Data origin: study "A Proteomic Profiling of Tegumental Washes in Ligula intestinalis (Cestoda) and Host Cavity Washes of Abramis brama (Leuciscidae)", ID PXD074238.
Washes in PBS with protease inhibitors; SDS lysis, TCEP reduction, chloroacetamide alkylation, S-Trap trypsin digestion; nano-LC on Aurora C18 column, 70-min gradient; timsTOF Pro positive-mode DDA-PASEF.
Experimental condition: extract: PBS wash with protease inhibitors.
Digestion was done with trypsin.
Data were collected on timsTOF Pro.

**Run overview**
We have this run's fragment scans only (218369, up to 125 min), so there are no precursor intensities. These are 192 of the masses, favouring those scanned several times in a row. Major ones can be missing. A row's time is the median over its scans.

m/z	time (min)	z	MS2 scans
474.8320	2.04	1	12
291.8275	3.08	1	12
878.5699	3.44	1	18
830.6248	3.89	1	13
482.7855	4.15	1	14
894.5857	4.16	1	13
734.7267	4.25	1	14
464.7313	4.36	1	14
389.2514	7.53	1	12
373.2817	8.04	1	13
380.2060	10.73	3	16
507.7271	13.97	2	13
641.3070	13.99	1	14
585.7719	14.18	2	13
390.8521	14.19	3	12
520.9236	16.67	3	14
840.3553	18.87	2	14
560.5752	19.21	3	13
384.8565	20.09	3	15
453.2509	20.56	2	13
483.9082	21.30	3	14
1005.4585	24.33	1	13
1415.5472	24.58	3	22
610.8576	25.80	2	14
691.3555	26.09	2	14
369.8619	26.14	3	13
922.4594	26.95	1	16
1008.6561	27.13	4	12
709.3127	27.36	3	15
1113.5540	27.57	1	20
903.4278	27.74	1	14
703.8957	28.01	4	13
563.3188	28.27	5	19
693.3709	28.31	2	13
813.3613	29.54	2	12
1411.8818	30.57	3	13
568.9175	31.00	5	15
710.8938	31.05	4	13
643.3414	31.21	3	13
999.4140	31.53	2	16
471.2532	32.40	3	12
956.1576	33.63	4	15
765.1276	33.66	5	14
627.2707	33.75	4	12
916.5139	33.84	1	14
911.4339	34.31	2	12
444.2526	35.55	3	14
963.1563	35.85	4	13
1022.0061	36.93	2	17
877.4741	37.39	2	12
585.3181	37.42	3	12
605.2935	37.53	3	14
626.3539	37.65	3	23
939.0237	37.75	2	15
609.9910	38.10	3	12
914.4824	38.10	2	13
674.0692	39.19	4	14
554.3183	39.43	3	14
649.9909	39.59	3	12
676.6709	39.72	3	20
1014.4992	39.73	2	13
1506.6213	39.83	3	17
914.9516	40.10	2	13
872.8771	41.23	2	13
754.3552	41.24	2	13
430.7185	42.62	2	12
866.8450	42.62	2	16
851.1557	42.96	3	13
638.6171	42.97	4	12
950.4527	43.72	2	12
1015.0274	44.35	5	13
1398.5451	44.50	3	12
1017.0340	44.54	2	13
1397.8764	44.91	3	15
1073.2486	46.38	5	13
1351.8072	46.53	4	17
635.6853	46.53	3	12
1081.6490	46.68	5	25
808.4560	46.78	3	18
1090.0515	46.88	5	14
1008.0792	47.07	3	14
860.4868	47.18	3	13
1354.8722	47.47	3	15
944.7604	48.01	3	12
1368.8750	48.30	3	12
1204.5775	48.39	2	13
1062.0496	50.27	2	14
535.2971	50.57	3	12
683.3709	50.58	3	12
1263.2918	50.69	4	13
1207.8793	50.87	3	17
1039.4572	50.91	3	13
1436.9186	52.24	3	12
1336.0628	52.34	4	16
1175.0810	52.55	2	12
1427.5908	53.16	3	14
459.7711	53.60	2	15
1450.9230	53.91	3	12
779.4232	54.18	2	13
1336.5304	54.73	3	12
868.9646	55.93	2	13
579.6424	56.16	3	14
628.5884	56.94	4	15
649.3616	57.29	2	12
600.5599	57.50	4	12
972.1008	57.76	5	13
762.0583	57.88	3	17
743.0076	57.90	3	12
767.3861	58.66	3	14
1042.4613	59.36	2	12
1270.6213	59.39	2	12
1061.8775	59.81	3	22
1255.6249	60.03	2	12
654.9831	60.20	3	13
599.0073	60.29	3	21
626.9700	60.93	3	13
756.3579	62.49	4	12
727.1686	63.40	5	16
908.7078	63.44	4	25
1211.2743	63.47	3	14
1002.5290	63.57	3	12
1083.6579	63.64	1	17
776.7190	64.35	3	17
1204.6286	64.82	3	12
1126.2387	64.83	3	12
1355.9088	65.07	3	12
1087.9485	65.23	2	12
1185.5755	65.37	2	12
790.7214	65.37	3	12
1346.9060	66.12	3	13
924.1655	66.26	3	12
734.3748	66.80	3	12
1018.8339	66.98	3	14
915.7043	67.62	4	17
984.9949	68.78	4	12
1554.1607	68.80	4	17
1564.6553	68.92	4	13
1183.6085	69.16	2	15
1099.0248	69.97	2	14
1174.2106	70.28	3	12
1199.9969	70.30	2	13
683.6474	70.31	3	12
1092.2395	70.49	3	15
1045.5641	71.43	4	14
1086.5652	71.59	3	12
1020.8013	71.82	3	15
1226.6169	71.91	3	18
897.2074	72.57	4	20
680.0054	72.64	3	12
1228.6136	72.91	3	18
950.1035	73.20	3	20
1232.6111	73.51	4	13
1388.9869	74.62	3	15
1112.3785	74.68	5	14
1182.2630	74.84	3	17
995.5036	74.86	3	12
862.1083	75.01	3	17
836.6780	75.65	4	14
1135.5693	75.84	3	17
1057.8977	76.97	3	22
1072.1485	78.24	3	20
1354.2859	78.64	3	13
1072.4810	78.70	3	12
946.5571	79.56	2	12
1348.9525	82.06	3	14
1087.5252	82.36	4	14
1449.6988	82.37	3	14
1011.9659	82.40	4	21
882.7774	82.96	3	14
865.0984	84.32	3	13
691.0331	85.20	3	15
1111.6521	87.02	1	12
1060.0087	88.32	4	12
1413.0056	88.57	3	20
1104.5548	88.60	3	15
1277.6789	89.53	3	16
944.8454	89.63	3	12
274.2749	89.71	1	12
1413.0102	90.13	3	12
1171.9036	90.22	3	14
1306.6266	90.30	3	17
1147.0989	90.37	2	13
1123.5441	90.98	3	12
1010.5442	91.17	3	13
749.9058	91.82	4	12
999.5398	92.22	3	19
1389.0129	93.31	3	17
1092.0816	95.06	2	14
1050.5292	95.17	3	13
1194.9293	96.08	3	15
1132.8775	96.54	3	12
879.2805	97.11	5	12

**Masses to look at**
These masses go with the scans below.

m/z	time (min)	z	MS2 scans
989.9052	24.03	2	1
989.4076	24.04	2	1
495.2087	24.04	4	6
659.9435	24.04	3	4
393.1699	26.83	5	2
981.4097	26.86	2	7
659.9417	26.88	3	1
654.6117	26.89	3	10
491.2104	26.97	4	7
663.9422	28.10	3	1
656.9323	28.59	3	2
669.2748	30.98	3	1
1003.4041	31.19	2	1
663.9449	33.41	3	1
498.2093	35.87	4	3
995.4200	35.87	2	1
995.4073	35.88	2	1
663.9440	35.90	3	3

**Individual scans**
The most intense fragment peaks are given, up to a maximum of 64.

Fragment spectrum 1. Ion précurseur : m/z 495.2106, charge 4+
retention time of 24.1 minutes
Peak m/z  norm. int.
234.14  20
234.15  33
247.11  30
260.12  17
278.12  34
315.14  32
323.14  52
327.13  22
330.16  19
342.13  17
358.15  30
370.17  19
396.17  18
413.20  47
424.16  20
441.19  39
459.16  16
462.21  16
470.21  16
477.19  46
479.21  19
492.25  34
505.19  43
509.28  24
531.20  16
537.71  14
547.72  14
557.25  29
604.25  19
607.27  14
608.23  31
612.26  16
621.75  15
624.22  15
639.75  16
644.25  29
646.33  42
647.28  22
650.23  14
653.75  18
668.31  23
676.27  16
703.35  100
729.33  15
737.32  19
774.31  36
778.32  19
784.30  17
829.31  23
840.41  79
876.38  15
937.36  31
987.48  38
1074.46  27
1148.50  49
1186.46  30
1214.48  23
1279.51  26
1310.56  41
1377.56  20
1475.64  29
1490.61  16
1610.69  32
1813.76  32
Assignments: 234.15 (y2), 323.14 (internal GHQ), 342.13 (internal M[Oxidation]GH), 358.15 (internal GHY), 413.20 (internal HQF), 441.19 (b4-CH4SO), 477.19 (a4), 479.21 (parent-CH4SO++++), 492.25 (y4-NH3), 505.19 (b4), 509.28 (y4), 604.25 (b5-CH4SO), 608.23 (internal YC[Carbamidomethyl]FH), 624.22 (internal HYYC[Carbamidomethyl]), 646.33 (y5), 647.28 (y10-NH3++), 650.23 (b5-H2O), 703.35 (y6), 737.32 (y11++), 840.41 (y7), 987.48 (y8), 1310.56 (y10), 1610.69 (y12)
Top candidate: YM[Oxidation]GHYYC[Carbamidomethyl]FHGHQFSK
Confidence: 0.98
Competing matches: n/a

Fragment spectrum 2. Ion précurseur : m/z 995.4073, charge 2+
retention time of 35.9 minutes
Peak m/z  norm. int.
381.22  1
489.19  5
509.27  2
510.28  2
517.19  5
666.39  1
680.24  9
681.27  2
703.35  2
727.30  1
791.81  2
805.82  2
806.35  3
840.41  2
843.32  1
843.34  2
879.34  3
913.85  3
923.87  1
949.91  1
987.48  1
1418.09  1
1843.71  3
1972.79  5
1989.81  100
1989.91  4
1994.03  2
Against scan 1, this peptide measures about 11.99 Da heavier. The peaks in common include scan 1's y4, y6, y7 and y8.
Assignments: 381.22 (y3), 489.19 (a4), 509.27 (y4), 517.19 (b4), 680.24 (b5), 703.35 (y6), 840.41 (y7), 843.32 (b6), 913.85 (b14-NH3++), 987.48 (y8), 1843.71 (b14)
Top candidate: [Formyl]-YMGHYYC[Carbamidomethyl]FHGHQFSK
Confidence: 0.85
Competing matches: n/a

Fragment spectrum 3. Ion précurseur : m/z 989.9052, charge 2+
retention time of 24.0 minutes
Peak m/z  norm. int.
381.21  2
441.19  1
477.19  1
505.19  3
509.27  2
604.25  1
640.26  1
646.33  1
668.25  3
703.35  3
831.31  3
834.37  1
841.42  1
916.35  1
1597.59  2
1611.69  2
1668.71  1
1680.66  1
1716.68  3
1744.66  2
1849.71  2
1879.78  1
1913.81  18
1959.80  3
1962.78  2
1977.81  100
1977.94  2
Assignments: 381.21 (y3), 441.19 (b4-CH4SO), 477.19 (a4), 505.19 (b4), 509.27 (y4), 604.25 (b5-CH4SO), 640.26 (a5), 646.33 (y5), 668.25 (b5), 703.35 (y6), 831.31 (b6), 834.37 (y13++), 916.35 (b14++), 1597.59 (b12), 1680.66 (b13-CH4SO), 1716.68 (a13), 1744.66 (b13), 1977.81 (parent)
Top candidate: YM[Oxidation]GHYYC[Carbamidomethyl]FHGHQFSK isolated at M+1
Confidence: 0.85
Competing matches: n/a

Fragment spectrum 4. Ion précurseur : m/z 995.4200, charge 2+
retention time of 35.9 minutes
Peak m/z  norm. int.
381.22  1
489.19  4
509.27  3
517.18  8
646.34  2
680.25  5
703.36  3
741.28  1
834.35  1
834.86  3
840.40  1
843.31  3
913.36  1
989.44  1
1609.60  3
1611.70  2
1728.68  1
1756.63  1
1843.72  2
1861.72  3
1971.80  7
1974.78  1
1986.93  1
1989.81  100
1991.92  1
Same precursor as scan 2 and at about the same time. The peaks in common include scan 2's b4, b5, b6, b14, y3, y4, y6 and y7.
Assignments: 381.22 (y3), 489.19 (a4), 509.27 (y4), 517.18 (b4), 646.34 (y5), 680.25 (b5), 703.36 (y6), 741.28 (b11++), 834.35 (y13++), 840.40 (y7), 843.31 (b6), 913.36 (b14-H2O++), 1609.60 (b12), 1843.72 (b14), 1989.81 (parent)
Top candidate: [Formyl]-YMGHYYC[Carbamidomethyl]FHGHQFSK
Confidence: 0.85
Competing matches: n/a

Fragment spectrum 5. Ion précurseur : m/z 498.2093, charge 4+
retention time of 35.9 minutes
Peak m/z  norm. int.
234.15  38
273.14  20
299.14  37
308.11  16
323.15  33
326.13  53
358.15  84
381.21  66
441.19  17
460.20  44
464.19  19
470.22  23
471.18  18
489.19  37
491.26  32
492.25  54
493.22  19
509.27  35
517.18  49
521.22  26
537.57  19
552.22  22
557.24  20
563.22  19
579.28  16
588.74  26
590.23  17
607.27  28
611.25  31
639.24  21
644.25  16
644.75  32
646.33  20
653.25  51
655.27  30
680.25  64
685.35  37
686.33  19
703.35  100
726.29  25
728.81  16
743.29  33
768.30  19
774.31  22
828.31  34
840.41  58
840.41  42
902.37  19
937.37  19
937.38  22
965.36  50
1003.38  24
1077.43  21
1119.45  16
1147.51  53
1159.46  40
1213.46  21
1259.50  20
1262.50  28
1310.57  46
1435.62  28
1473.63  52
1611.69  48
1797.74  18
Same neutral mass as scan 2, at another charge and at about the same time. Recurring here: scan 2's b4, b5, y3, y4, y6 and y7.
Assignments: 234.15 (y2), 323.15 (internal GHQ), 326.13 (internal MGH), 358.15 (internal GHY), 381.21 (y3), 464.19 (internal HYY), 489.19 (a4), 491.26 (y4-H2O), 492.25 (y4-NH3), 509.27 (y4), 517.18 (b4), 521.22 (internal GHYY), 537.57 (y12+++), 646.33 (y5), 680.25 (b5), 685.35 (y6-H2O), 686.33 (y6-NH3), 703.35 (y6), 728.81 (y11-NH3++), 840.41 (y7), 1147.51 (y9), 1310.57 (y10), 1473.63 (y11)
Top candidate: [Formyl]-YMGHYYC[Carbamidomethyl]FHGHQFSK
Confidence: 0.85
Competing matches: n/a

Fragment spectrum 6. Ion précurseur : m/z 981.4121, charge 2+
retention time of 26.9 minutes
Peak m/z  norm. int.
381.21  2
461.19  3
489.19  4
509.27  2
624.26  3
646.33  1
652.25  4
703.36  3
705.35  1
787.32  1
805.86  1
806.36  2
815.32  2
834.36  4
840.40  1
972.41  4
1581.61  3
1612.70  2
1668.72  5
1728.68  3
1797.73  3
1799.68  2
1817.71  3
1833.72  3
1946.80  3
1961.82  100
Compared with scan 1, this peptide measures about 16.00 Da lighter. Recurring here: that scan's y4, y5 and y6. Moved by the same mass: scan 1's b4 to 489.19.
Assignments: 381.21 (y3), 461.19 (a4), 489.19 (b4), 509.27 (y4), 624.26 (a5), 646.33 (y5), 652.25 (b5), 703.36 (y6), 787.32 (a6), 805.86 (y12++), 806.36 (y12++ isotope), 815.32 (b6), 834.36 (y13++), 972.41 (parent-H2O++), 1581.61 (b12), 1728.68 (b13), 1961.82 (parent)
Top candidate: YMGHYYC[Carbamidomethyl]FHGHQFSK
Confidence: 0.99
Competing matches: n/a

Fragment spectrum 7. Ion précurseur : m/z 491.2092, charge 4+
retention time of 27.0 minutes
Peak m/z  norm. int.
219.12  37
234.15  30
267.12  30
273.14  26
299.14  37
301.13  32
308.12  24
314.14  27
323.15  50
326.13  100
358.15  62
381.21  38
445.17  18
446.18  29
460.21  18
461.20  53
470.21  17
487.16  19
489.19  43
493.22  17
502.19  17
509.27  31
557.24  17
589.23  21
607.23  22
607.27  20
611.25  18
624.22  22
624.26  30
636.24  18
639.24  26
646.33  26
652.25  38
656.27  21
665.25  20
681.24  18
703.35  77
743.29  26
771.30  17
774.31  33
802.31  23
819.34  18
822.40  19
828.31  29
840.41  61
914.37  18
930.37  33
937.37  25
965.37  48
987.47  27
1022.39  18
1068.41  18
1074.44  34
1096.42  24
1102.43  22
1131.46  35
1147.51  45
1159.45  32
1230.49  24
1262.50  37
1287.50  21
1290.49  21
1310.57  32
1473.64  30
The same neutral mass as scan 6, at another charge and at about the same time. Recurring here: that scan's b4, b5, y3, y4, y5 and y6.
Assignments: 234.15 (y2), 267.12 (a2), 323.15 (internal GHQ), 326.13 (internal MGH), 358.15 (internal GHY), 381.21 (y3), 445.17 (internal C[Carbamidomethyl]FH), 460.21 (internal HGHQ), 461.20 (a4), 470.21 (internal GHQF), 487.16 (internal YYC[Carbamidomethyl]), 489.19 (b4), 502.19 (internal C[Carbamidomethyl]FHG), 509.27 (y4), 624.22 (internal HYYC[Carbamidomethyl]), 624.26 (a5), 646.33 (y5), 652.25 (b5), 703.35 (y6), 822.40 (y7-H2O), 840.41 (y7), 987.47 (y8), 1147.51 (y9), 1310.57 (y10), 1473.64 (y11)
Top candidate: YMGHYYC[Carbamidomethyl]FHGHQFSK
Confidence: 0.99
Competing matches: n/a

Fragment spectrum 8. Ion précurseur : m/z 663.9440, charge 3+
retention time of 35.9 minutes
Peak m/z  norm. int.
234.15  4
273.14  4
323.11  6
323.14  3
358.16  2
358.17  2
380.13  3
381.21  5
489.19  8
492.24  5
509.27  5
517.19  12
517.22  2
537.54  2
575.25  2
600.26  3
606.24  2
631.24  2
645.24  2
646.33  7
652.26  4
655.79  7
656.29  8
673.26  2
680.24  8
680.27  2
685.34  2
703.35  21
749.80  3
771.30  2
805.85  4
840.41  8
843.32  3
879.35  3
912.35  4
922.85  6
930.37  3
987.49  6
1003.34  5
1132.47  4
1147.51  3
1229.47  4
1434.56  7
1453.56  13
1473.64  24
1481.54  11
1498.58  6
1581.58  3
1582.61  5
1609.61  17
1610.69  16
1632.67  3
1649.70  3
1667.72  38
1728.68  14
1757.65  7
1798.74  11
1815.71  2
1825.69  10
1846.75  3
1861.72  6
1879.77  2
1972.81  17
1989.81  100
Same neutral mass as scan 5, in a different charge state and at about the same time. Shared peaks include that scan's y2, y3, y4, y5, y6, y7, y9 and y11.
Assignments: 234.15 (y2), 323.11 (b2), 323.14 (internal GHQ), 380.13 (b3), 381.21 (y3), 489.19 (a4), 492.24 (y4-NH3), 509.27 (y4), 517.19 (b4), 600.26 (y14+++), 646.33 (y5), 652.26 (a5), 655.79 (y10++), 656.29 (y10++ isotope), 680.24 (b5), 685.34 (y6-H2O), 703.35 (y6), 805.85 (y12++), 840.41 (y7), 843.32 (b6), 987.49 (y8), 1003.34 (b7), 1147.51 (y9), 1453.56 (a11), 1473.64 (y11), 1481.54 (b11), 1609.61 (b12), 1610.69 (y12), 1649.70 (y13-H2O), 1667.72 (y13), 1798.74 (y14), 1825.69 (b14-H2O), 1989.81 (parent)
Top candidate: [Formyl]-YMGHYYC[Carbamidomethyl]FHGHQFSK
Confidence: 0.85
Competing matches: n/a

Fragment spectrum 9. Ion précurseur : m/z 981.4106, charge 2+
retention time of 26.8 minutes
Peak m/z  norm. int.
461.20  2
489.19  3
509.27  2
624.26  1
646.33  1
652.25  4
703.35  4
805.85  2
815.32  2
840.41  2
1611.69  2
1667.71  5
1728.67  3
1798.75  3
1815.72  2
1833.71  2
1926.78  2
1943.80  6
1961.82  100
The same neutral mass as scan 7, in a different charge state and at about the same time. Shared peaks include that scan's b4, b5, y4, y5, y6 and y7.
Assignments: 461.20 (a4), 489.19 (b4), 509.27 (y4), 624.26 (a5), 646.33 (y5), 652.25 (b5), 703.35 (y6), 805.85 (y12++), 815.32 (b6), 840.41 (y7), 1667.71 (y13), 1728.67 (b13), 1798.75 (y14), 1815.72 (b14), 1961.82 (parent)
Top candidate: YMGHYYC[Carbamidomethyl]FHGHQFSK
Confidence: 0.99
Competing matches: n/a

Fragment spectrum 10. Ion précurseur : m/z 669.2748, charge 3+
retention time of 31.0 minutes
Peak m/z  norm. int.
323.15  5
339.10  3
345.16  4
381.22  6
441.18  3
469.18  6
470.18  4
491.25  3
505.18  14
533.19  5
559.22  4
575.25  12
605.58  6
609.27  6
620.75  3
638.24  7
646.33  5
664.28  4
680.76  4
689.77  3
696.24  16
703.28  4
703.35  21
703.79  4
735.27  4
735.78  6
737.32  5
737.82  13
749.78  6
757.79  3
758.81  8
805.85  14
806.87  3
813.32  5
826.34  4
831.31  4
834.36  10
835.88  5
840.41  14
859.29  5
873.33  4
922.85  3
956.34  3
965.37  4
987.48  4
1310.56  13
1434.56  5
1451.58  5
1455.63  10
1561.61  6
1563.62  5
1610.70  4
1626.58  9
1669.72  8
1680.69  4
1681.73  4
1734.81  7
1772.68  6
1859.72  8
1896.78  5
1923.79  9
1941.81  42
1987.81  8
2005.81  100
Against scan 4, the neutral mass is about 15.98 Da heavier. The peaks in common include scan 4's y3, y5, y6, y7 and y13++. Moved by the same mass: scan 4's b5 to 696.24, b6 to 859.29, b14 to 1859.72.
Assignments: 323.15 (internal GHQ), 339.10 (b2), 381.22 (y3), 469.18 (b4-CH4SO), 491.25 (y4-H2O), 505.18 (a4), 533.19 (b4), 646.33 (y5), 680.76 (b10++), 696.24 (b5), 703.35 (y6), 737.32 (y11++), 805.85 (y12++), 813.32 (b12++), 831.31 (a6), 834.36 (y13++), 840.41 (y7), 859.29 (b6), 987.48 (y8), 1310.56 (y10), 1455.63 (y11-H2O), 1561.61 (b12-CH4SO), 1610.70 (y12), 1772.68 (b13), 1859.72 (b14), 2005.81 (parent)
Top candidate: [Formyl]-YM[Oxidation]GHYYC[Carbamidomethyl]FHGHQFSK
Confidence: 0.85
Competing matches: n/a

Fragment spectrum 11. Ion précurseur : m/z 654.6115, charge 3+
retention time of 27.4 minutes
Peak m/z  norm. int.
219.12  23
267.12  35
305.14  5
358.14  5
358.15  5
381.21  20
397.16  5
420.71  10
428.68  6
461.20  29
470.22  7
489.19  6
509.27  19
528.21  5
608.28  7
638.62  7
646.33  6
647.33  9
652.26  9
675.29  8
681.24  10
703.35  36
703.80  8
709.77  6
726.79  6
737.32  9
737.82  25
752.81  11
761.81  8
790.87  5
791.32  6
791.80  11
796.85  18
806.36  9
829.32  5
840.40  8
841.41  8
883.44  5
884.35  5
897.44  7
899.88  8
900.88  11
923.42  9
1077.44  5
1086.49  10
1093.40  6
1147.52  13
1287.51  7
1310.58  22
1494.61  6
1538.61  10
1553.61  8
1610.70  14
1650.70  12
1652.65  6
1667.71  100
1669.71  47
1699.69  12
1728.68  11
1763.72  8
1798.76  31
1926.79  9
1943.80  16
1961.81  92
The same neutral mass as scan 6, in a different charge state. Shared peaks include that scan's b4, b5, b13, y3, y4, y5 and y6.
Assignments: 267.12 (a2), 358.15 (internal GHY), 381.21 (y3), 420.71 (y7++), 461.20 (a4), 470.22 (internal GHQF), 489.19 (b4), 509.27 (y4), 646.33 (y5), 652.26 (b5), 703.35 (y6), 737.32 (y11++), 791.32 (b12++), 796.85 (y12-H2O++), 840.40 (y7), 899.88 (y14++), 1147.52 (y9), 1310.58 (y10), 1610.70 (y12), 1650.70 (y13-NH3), 1667.71 (y13), 1728.68 (b13), 1798.76 (y14), 1961.81 (parent)
Top candidate: YMGHYYC[Carbamidomethyl]FHGHQFSK
Confidence: 0.99
Competing matches: n/a

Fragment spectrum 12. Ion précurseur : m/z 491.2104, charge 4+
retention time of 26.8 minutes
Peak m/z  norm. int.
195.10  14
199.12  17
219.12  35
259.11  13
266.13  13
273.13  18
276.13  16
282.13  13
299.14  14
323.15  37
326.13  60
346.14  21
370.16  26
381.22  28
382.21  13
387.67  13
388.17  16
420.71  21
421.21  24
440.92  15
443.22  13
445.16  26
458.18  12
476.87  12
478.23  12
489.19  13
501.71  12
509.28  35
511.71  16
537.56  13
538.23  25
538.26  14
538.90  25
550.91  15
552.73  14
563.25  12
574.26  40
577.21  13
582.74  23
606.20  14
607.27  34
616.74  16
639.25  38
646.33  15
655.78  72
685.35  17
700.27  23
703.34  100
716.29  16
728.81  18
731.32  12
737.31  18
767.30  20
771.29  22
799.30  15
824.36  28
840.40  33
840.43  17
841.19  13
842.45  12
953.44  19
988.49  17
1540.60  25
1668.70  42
Same neutral mass as scan 11, in a different charge state. Recurring here: scan 11's b4, y4, y5, y6, y7, y7++ and y11++.
Assignments: 323.15 (internal GHQ), 420.71 (y7++), 445.16 (internal C[Carbamidomethyl]FH), 489.19 (b4), 509.28 (y4), 574.26 (y9++), 646.33 (y5), 655.78 (y10++), 685.35 (y6-H2O), 703.34 (y6), 728.81 (y11-NH3++), 737.31 (y11++), 840.40 (y7)
Top candidate: YMGHYYC[Carbamidomethyl]FHGHQFSK
Confidence: 0.99
Competing matches: n/a

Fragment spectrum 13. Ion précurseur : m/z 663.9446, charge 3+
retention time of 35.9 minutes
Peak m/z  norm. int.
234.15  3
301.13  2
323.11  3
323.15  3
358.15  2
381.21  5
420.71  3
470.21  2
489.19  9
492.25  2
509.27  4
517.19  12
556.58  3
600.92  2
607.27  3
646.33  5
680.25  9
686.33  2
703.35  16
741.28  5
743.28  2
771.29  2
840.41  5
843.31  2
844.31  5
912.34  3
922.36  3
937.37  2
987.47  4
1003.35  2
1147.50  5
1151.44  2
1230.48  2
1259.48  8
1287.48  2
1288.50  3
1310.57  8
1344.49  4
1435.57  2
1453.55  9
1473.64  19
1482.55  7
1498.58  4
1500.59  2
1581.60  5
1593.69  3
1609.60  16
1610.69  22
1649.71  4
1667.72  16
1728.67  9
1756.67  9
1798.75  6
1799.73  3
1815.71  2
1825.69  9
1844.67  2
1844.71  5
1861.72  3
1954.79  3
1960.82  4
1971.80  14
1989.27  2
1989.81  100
The same precursor as scan 8 and at about the same time. Shared peaks include that scan's y6, y7, y8, y9, y11, y12, y13 and y14.
Assignments: 234.15 (y2), 323.11 (b2), 323.15 (internal GHQ), 358.15 (internal GHY), 381.21 (y3), 420.71 (y7++), 470.21 (internal GHQF), 489.19 (a4), 492.25 (y4-NH3), 509.27 (y4), 517.19 (b4), 556.58 (y13+++), 646.33 (y5), 680.25 (b5), 686.33 (y6-NH3), 703.35 (y6), 741.28 (b11++), 840.41 (y7), 843.31 (b6), 922.36 (b14++), 987.47 (y8), 1003.35 (b7), 1147.50 (y9), 1259.48 (a9), 1287.48 (b9), 1310.57 (y10), 1344.49 (b10), 1473.64 (y11), 1581.60 (a12), 1593.69 (y12-NH3), 1609.60 (b12), 1610.69 (y12), 1649.71 (y13-H2O), 1667.72 (y13), 1728.67 (a13), 1756.67 (b13), 1798.75 (y14), 1825.69 (b14-H2O), 1989.81 (parent)
Top candidate: [Formyl]-YMGHYYC[Carbamidomethyl]FHGHQFSK
Confidence: 0.85
Competing matches: n/a

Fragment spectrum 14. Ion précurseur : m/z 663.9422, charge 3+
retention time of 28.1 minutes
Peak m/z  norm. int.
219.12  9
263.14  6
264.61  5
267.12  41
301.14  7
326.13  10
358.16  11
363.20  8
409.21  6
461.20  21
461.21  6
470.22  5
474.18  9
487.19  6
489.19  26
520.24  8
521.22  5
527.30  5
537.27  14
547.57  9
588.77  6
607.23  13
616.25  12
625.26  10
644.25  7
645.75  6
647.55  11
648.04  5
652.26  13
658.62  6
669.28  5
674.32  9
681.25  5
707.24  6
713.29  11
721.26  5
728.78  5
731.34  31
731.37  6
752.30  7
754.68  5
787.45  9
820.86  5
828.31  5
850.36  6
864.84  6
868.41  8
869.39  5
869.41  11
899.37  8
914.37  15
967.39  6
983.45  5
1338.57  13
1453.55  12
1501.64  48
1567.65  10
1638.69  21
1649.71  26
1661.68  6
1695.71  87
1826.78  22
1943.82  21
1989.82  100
Relative to scan 11, this peptide measures about 27.99 Da heavier. Shared peaks include that scan's b4 and b5. Shifted by that mass: scan 11's y3 to 409.21, y4 to 537.27, y5 to 674.32, y6 to 731.34, y7 to 868.41.
Assignments: 267.12 (a2), 326.13 (internal MGH), 409.21 (y3), 461.20 (a4), 489.19 (b4), 520.24 (y4-NH3), 537.27 (y4), 652.26 (b5), 674.32 (y5), 731.34 (y6), 864.84 (b13++), 868.41 (y7), 1338.57 (y10), 1453.55 (b11), 1501.64 (y11), 1638.69 (y12), 1695.71 (y13), 1826.78 (y14), 1989.82 (parent)
Top candidate: YMGHYYC[Carbamidomethyl]FHGHQFS[Formyl]K
Confidence: 0.90
Competing matches: n/a

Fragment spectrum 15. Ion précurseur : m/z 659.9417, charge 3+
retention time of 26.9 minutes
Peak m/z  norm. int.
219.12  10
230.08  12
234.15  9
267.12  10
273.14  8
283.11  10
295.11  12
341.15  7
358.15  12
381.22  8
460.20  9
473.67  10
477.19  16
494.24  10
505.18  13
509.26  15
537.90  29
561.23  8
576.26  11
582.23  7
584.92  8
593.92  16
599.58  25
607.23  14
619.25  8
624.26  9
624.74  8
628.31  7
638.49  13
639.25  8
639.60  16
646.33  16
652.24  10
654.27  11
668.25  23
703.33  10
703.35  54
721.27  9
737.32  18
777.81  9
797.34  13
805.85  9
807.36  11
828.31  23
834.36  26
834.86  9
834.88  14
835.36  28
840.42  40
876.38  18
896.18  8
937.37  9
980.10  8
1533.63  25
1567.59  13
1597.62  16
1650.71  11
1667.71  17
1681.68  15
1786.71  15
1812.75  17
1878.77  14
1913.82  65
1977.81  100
Same neutral mass as scan 1, at another charge, but 3 min later. The peaks in common include scan 1's b4, y2, y5, y6, y7 and y11++.
Assignments: 234.15 (y2), 283.11 (a2), 381.22 (y3), 460.20 (internal HGHQ), 477.19 (a4), 494.24 (y8++), 505.18 (b4), 509.26 (y4), 628.31 (y5-H2O), 646.33 (y5), 654.27 (parent-NH3+++), 668.25 (b5), 703.35 (y6), 737.32 (y11++), 797.34 (y12-NH3++), 805.85 (y12++), 834.36 (y13++), 840.42 (y7), 1597.62 (b12), 1650.71 (y13-NH3), 1667.71 (y13), 1977.81 (parent)
Top candidate: YM[Oxidation]GHYYC[Carbamidomethyl]FHGHQFSK
Confidence: 0.99
Competing matches: n/a

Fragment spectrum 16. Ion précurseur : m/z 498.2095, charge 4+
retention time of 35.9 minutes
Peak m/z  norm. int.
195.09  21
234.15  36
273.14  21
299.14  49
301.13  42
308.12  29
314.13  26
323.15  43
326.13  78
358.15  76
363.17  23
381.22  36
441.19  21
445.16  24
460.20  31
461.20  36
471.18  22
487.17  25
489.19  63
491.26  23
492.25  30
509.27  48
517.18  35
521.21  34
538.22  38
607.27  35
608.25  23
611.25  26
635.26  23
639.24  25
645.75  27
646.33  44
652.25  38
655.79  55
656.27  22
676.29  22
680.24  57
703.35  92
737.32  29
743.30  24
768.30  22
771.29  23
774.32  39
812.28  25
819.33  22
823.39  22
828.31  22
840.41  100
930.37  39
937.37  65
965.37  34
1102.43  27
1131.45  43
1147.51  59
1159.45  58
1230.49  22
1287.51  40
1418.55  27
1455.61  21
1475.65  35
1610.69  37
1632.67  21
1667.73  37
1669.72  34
Same precursor as scan 5 and at about the same time. Recurring here: that scan's b5, y2, y3, y4, y5, y6, y7 and y9.
Assignments: 234.15 (y2), 323.15 (internal GHQ), 326.13 (internal MGH), 358.15 (internal GHY), 363.17 (internal QFS), 381.22 (y3), 445.16 (internal C[Carbamidomethyl]FH), 460.20 (internal HGHQ), 487.17 (internal YYC[Carbamidomethyl]), 489.19 (a4), 491.26 (y4-H2O), 492.25 (y4-NH3), 509.27 (y4), 517.18 (b4), 521.21 (internal GHYY), 646.33 (y5), 655.79 (y10++), 680.24 (b5), 703.35 (y6), 737.32 (y11++), 823.39 (y7-NH3), 840.41 (y7), 1147.51 (y9), 1455.61 (y11-H2O), 1610.69 (y12), 1667.73 (y13)
Top candidate: [Formyl]-YMGHYYC[Carbamidomethyl]FHGHQFSK
Confidence: 0.75
Competing matches: n/a

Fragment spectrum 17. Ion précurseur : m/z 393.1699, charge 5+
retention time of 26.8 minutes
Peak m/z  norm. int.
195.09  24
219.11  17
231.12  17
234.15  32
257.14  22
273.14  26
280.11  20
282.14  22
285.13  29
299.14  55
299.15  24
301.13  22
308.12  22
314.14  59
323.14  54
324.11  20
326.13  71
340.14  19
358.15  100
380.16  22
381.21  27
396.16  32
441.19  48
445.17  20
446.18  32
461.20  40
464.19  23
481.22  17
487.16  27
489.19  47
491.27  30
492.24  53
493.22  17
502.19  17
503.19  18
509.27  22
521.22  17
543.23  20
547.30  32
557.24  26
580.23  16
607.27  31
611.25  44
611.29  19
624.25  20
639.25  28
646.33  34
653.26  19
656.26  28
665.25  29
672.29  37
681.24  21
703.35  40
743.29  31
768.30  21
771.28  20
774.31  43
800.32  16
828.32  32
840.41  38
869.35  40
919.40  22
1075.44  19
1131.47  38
Same neutral mass as scan 11, in a different charge state. Recurring here: that scan's b4, y3, y4, y5, y6 and y7.
Assignments: 234.15 (y2), 381.21 (y3), 461.20 (a4), 489.19 (b4), 491.27 (y4-H2O), 492.24 (y4-NH3), 509.27 (y4), 646.33 (y5), 703.35 (y6), 840.41 (y7)
Top candidate: YMGHYYC[Carbamidomethyl]FHGHQFSK
Confidence: 0.99
Competing matches: n/a

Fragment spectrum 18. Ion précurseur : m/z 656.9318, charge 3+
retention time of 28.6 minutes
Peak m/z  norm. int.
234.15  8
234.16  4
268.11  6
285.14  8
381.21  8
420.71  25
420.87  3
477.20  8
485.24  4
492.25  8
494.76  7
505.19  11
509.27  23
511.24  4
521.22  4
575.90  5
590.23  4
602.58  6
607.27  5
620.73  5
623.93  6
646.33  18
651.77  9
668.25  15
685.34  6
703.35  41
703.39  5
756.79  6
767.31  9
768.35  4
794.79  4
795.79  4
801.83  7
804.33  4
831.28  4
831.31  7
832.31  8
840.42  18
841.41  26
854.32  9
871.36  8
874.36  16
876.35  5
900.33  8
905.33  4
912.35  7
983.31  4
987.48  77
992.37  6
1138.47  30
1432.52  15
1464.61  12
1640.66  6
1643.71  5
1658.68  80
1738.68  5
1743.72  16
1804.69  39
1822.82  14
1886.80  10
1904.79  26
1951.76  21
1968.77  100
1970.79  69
Against scan 15, this peptide measures about 9.03 Da lighter. The peaks in common include that scan's b4, b5, y2, y3, y4, y5, y6 and y7. Shifted by that mass: scan 15's y13 to 1658.68.
Assignments: 234.15 (y2), 381.21 (y3), 420.71 (y7++), 485.24 (y8-H2O++), 492.25 (y4-NH3), 505.19 (b4), 509.27 (y4), 521.22 (internal GHYY), 602.58 (y14+++), 646.33 (y5), 668.25 (b5), 685.34 (y6-H2O), 703.35 (y6), 767.31 (b6-CH4SO), 794.79 (b12++), 831.31 (b6), 840.42 (y7), 987.48 (y8), 1138.47 (y9), 1464.61 (y11), 1640.66 (y13-H2O), 1658.68 (y13), 1804.69 (b14-H2O), 1968.77 (parent)
Top candidate: YM[Oxidation]GHYYC[Trioxidation]FHGHQFSK
Confidence: 0.80
Competing matches: YMGH[Oxidation]YYC[Trioxidation]FHGHQFSK (0.10)

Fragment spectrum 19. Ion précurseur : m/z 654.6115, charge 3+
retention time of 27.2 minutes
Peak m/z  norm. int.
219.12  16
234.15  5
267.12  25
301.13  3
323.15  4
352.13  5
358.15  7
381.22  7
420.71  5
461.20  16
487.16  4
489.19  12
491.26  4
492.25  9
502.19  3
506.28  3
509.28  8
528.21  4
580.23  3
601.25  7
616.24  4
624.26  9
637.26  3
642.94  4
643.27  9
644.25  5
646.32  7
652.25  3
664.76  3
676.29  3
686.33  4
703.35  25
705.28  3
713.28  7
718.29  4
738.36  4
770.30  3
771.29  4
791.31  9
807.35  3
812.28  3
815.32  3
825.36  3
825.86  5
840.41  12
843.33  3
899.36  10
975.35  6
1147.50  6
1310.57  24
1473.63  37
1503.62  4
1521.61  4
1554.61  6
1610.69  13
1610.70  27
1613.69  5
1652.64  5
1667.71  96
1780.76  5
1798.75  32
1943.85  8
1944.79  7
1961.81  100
The same precursor as scan 11 and at about the same time. The peaks in common include that scan's y6, y7, y7++, y9, y10, y12, y13 and y14.
Assignments: 267.12 (a2), 301.13 (internal HY), 323.15 (internal GHQ), 352.13 (b3), 381.22 (y3), 420.71 (y7++), 461.20 (a4), 487.16 (internal YYC[Carbamidomethyl]), 489.19 (b4), 491.26 (y4-H2O), 492.25 (y4-NH3), 502.19 (internal C[Carbamidomethyl]FHG), 509.28 (y4), 624.26 (a5), 646.32 (y5), 652.25 (b5), 686.33 (y6-NH3), 703.35 (y6), 718.29 (b11-H2O++), 791.31 (b12++), 815.32 (b6), 825.36 (y13-H2O++), 825.86 (y13-NH3++), 840.41 (y7), 899.36 (b14-H2O++), 975.35 (b7), 1147.50 (y9), 1310.57 (y10), 1473.63 (y11), 1610.70 (y12), 1667.71 (y13), 1780.76 (y14-H2O), 1798.75 (y14), 1961.81 (parent)
Top candidate: YMGHYYC[Carbamidomethyl]FHGHQFSK
Confidence: 0.99
Competing matches: n/a

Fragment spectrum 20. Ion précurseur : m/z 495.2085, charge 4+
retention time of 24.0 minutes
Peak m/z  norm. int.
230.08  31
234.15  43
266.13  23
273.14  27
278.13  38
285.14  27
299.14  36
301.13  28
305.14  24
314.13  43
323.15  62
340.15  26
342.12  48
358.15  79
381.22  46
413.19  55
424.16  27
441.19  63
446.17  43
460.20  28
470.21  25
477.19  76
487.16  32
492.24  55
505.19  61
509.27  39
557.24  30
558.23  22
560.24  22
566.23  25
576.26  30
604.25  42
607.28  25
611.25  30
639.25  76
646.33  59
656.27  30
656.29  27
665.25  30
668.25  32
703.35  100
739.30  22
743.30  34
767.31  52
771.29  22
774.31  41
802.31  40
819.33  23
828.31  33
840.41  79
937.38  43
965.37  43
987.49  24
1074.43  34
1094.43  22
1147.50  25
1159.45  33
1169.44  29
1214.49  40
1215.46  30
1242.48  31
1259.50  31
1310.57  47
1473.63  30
Same neutral mass as scan 15, in a different charge state, but 3 min earlier. Recurring here: that scan's b4, b5, y2, y3, y4, y5, y6 and y7.
Assignments: 234.15 (y2), 323.15 (internal GHQ), 342.12 (internal M[Oxidation]GH), 358.15 (internal GHY), 381.22 (y3), 413.19 (internal HQF), 441.19 (b4-CH4SO), 460.20 (internal HGHQ), 470.21 (internal GHQF), 477.19 (a4), 487.16 (b7-H2O++), 492.24 (y4-NH3), 505.19 (b4), 509.27 (y4), 604.25 (b5-CH4SO), 611.25 (b14+++), 646.33 (y5), 668.25 (b5), 703.35 (y6), 840.41 (y7), 987.49 (y8), 1147.50 (y9), 1310.57 (y10), 1473.63 (y11)
Top candidate: YM[Oxidation]GHYYC[Carbamidomethyl]FHGHQFSK
Confidence: 0.98
Competing matches: n/a

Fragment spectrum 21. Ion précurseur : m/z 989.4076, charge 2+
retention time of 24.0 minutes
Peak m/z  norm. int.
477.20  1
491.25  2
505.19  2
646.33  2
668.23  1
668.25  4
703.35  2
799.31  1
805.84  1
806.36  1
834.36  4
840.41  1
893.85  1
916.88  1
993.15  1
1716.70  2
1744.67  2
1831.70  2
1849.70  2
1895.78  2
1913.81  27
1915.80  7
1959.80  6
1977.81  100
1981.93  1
Same neutral mass as scan 15, at another charge, but 3 min earlier. Recurring here: scan 15's b4, b5, y5, y6, y7, y12++ and y13++.
Assignments: 491.25 (y4-H2O), 505.19 (b4), 646.33 (y5), 668.25 (b5), 703.35 (y6), 799.31 (b12++), 805.84 (y12++), 834.36 (y13++), 840.41 (y7), 1744.67 (b13), 1831.70 (b14), 1977.81 (parent)
Top candidate: YM[Oxidation]GHYYC[Carbamidomethyl]FHGHQFSK
Confidence: 0.90
Competing matches: n/a

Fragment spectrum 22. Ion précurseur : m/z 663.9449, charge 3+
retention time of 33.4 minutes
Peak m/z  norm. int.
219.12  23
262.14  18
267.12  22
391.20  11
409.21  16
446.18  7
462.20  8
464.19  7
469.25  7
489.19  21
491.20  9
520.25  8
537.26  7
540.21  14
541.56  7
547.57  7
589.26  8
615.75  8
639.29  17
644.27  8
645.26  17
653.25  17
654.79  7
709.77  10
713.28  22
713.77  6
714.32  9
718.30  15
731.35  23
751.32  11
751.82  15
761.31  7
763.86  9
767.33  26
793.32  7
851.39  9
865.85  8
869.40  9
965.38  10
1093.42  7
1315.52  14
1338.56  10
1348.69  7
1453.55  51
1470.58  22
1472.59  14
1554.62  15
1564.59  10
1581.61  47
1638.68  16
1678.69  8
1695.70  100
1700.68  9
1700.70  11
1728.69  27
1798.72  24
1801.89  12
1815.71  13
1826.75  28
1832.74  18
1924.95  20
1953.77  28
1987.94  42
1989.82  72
Same precursor as scan 14, but 5 min later. Shared peaks include that scan's b11, y3, y4, y6, y10, y12, y13 and y14.
Assignments: 262.14 (y2), 267.12 (a2), 391.20 (y3-H2O), 409.21 (y3), 464.19 (internal HYY), 489.19 (b4), 520.25 (y4-NH3), 537.26 (y4), 714.32 (y6-NH3), 731.35 (y6), 751.32 (y11++), 751.82 (y11++ isotope), 851.39 (y7-NH3), 1338.56 (y10), 1453.55 (b11), 1564.59 (b12-NH3), 1581.61 (b12), 1638.68 (y12), 1678.69 (y13-NH3), 1695.70 (y13), 1700.68 (a13), 1728.69 (b13), 1826.75 (y14), 1989.82 (parent)
Top candidate: YMGHYYC[Carbamidomethyl]FHGHQFS[Formyl]K
Confidence: 0.90
Competing matches: n/a

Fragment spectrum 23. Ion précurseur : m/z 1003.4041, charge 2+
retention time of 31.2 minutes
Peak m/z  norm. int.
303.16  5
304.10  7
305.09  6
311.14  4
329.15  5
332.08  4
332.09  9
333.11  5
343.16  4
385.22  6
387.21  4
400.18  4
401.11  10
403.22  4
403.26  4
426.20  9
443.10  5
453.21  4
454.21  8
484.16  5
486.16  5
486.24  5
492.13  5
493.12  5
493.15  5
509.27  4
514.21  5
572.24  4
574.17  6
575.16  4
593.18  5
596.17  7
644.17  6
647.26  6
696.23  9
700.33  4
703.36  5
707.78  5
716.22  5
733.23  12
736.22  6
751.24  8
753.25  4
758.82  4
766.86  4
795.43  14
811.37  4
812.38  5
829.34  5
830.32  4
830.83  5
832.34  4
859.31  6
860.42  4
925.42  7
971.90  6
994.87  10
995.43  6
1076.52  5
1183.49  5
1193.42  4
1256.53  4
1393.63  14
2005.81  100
Assignments: 509.27 (y4), 696.23 (b5), 703.36 (y6), 859.31 (b6), 2005.81 (parent)
Top candidate: [Formyl]-YM[Oxidation]GHYYC[Carbamidomethyl]FHGHQFSK
Confidence: 0.30
Competing matches: n/a

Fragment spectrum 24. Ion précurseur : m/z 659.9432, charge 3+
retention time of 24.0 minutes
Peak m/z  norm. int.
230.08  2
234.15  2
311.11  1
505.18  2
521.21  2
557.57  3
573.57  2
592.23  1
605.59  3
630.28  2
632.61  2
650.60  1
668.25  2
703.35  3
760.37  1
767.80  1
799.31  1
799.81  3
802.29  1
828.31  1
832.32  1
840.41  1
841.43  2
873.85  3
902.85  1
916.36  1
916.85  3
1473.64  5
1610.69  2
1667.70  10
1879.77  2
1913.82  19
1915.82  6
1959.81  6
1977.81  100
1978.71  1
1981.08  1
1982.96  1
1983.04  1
The same neutral mass as scan 20, in a different charge state and at about the same time. Recurring here: that scan's b4, b5, y2, y6, y7 and y11.
Assignments: 234.15 (y2), 505.18 (b4), 605.59 (y14+++), 668.25 (b5), 703.35 (y6), 799.31 (b12++), 840.41 (y7), 916.36 (b14++), 1473.64 (y11), 1610.69 (y12), 1667.70 (y13), 1977.81 (parent)
Top candidate: YM[Oxidation]GHYYC[Carbamidomethyl]FHGHQFSK
Confidence: 0.90
Competing matches: n/a

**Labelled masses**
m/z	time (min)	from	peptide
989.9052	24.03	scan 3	YM[Oxidation]GHYYC[Carbamidomethyl]FHGHQFSK isolated at M+1
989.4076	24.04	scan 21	YM[Oxidation]GHYYC[Carbamidomethyl]FHGHQFSK
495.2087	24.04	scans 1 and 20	YM[Oxidation]GHYYC[Carbamidomethyl]FHGHQFSK
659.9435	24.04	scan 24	YM[Oxidation]GHYYC[Carbamidomethyl]FHGHQFSK
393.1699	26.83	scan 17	YMGHYYC[Carbamidomethyl]FHGHQFSK
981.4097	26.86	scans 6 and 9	YMGHYYC[Carbamidomethyl]FHGHQFSK
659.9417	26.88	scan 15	YM[Oxidation]GHYYC[Carbamidomethyl]FHGHQFSK
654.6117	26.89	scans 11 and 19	YMGHYYC[Carbamidomethyl]FHGHQFSK
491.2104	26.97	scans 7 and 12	YMGHYYC[Carbamidomethyl]FHGHQFSK
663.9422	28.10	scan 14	YMGHYYC[Carbamidomethyl]FHGHQFS[Formyl]K
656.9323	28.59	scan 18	YM[Oxidation]GHYYC[Trioxidation]FHGHQFSK (site uncertain)
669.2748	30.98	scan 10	[Formyl]-YM[Oxidation]GHYYC[Carbamidomethyl]FHGHQFSK
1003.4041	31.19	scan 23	[Formyl]-YM[Oxidation]GHYYC[Carbamidomethyl]FHGHQFSK (only a guess)
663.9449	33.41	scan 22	YMGHYYC[Carbamidomethyl]FHGHQFS[Formyl]K
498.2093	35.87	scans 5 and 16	[Formyl]-YMGHYYC[Carbamidomethyl]FHGHQFSK
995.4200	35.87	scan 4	[Formyl]-YMGHYYC[Carbamidomethyl]FHGHQFSK
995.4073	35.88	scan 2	[Formyl]-YMGHYYC[Carbamidomethyl]FHGHQFSK
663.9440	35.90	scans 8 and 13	[Formyl]-YMGHYYC[Carbamidomethyl]FHGHQFSK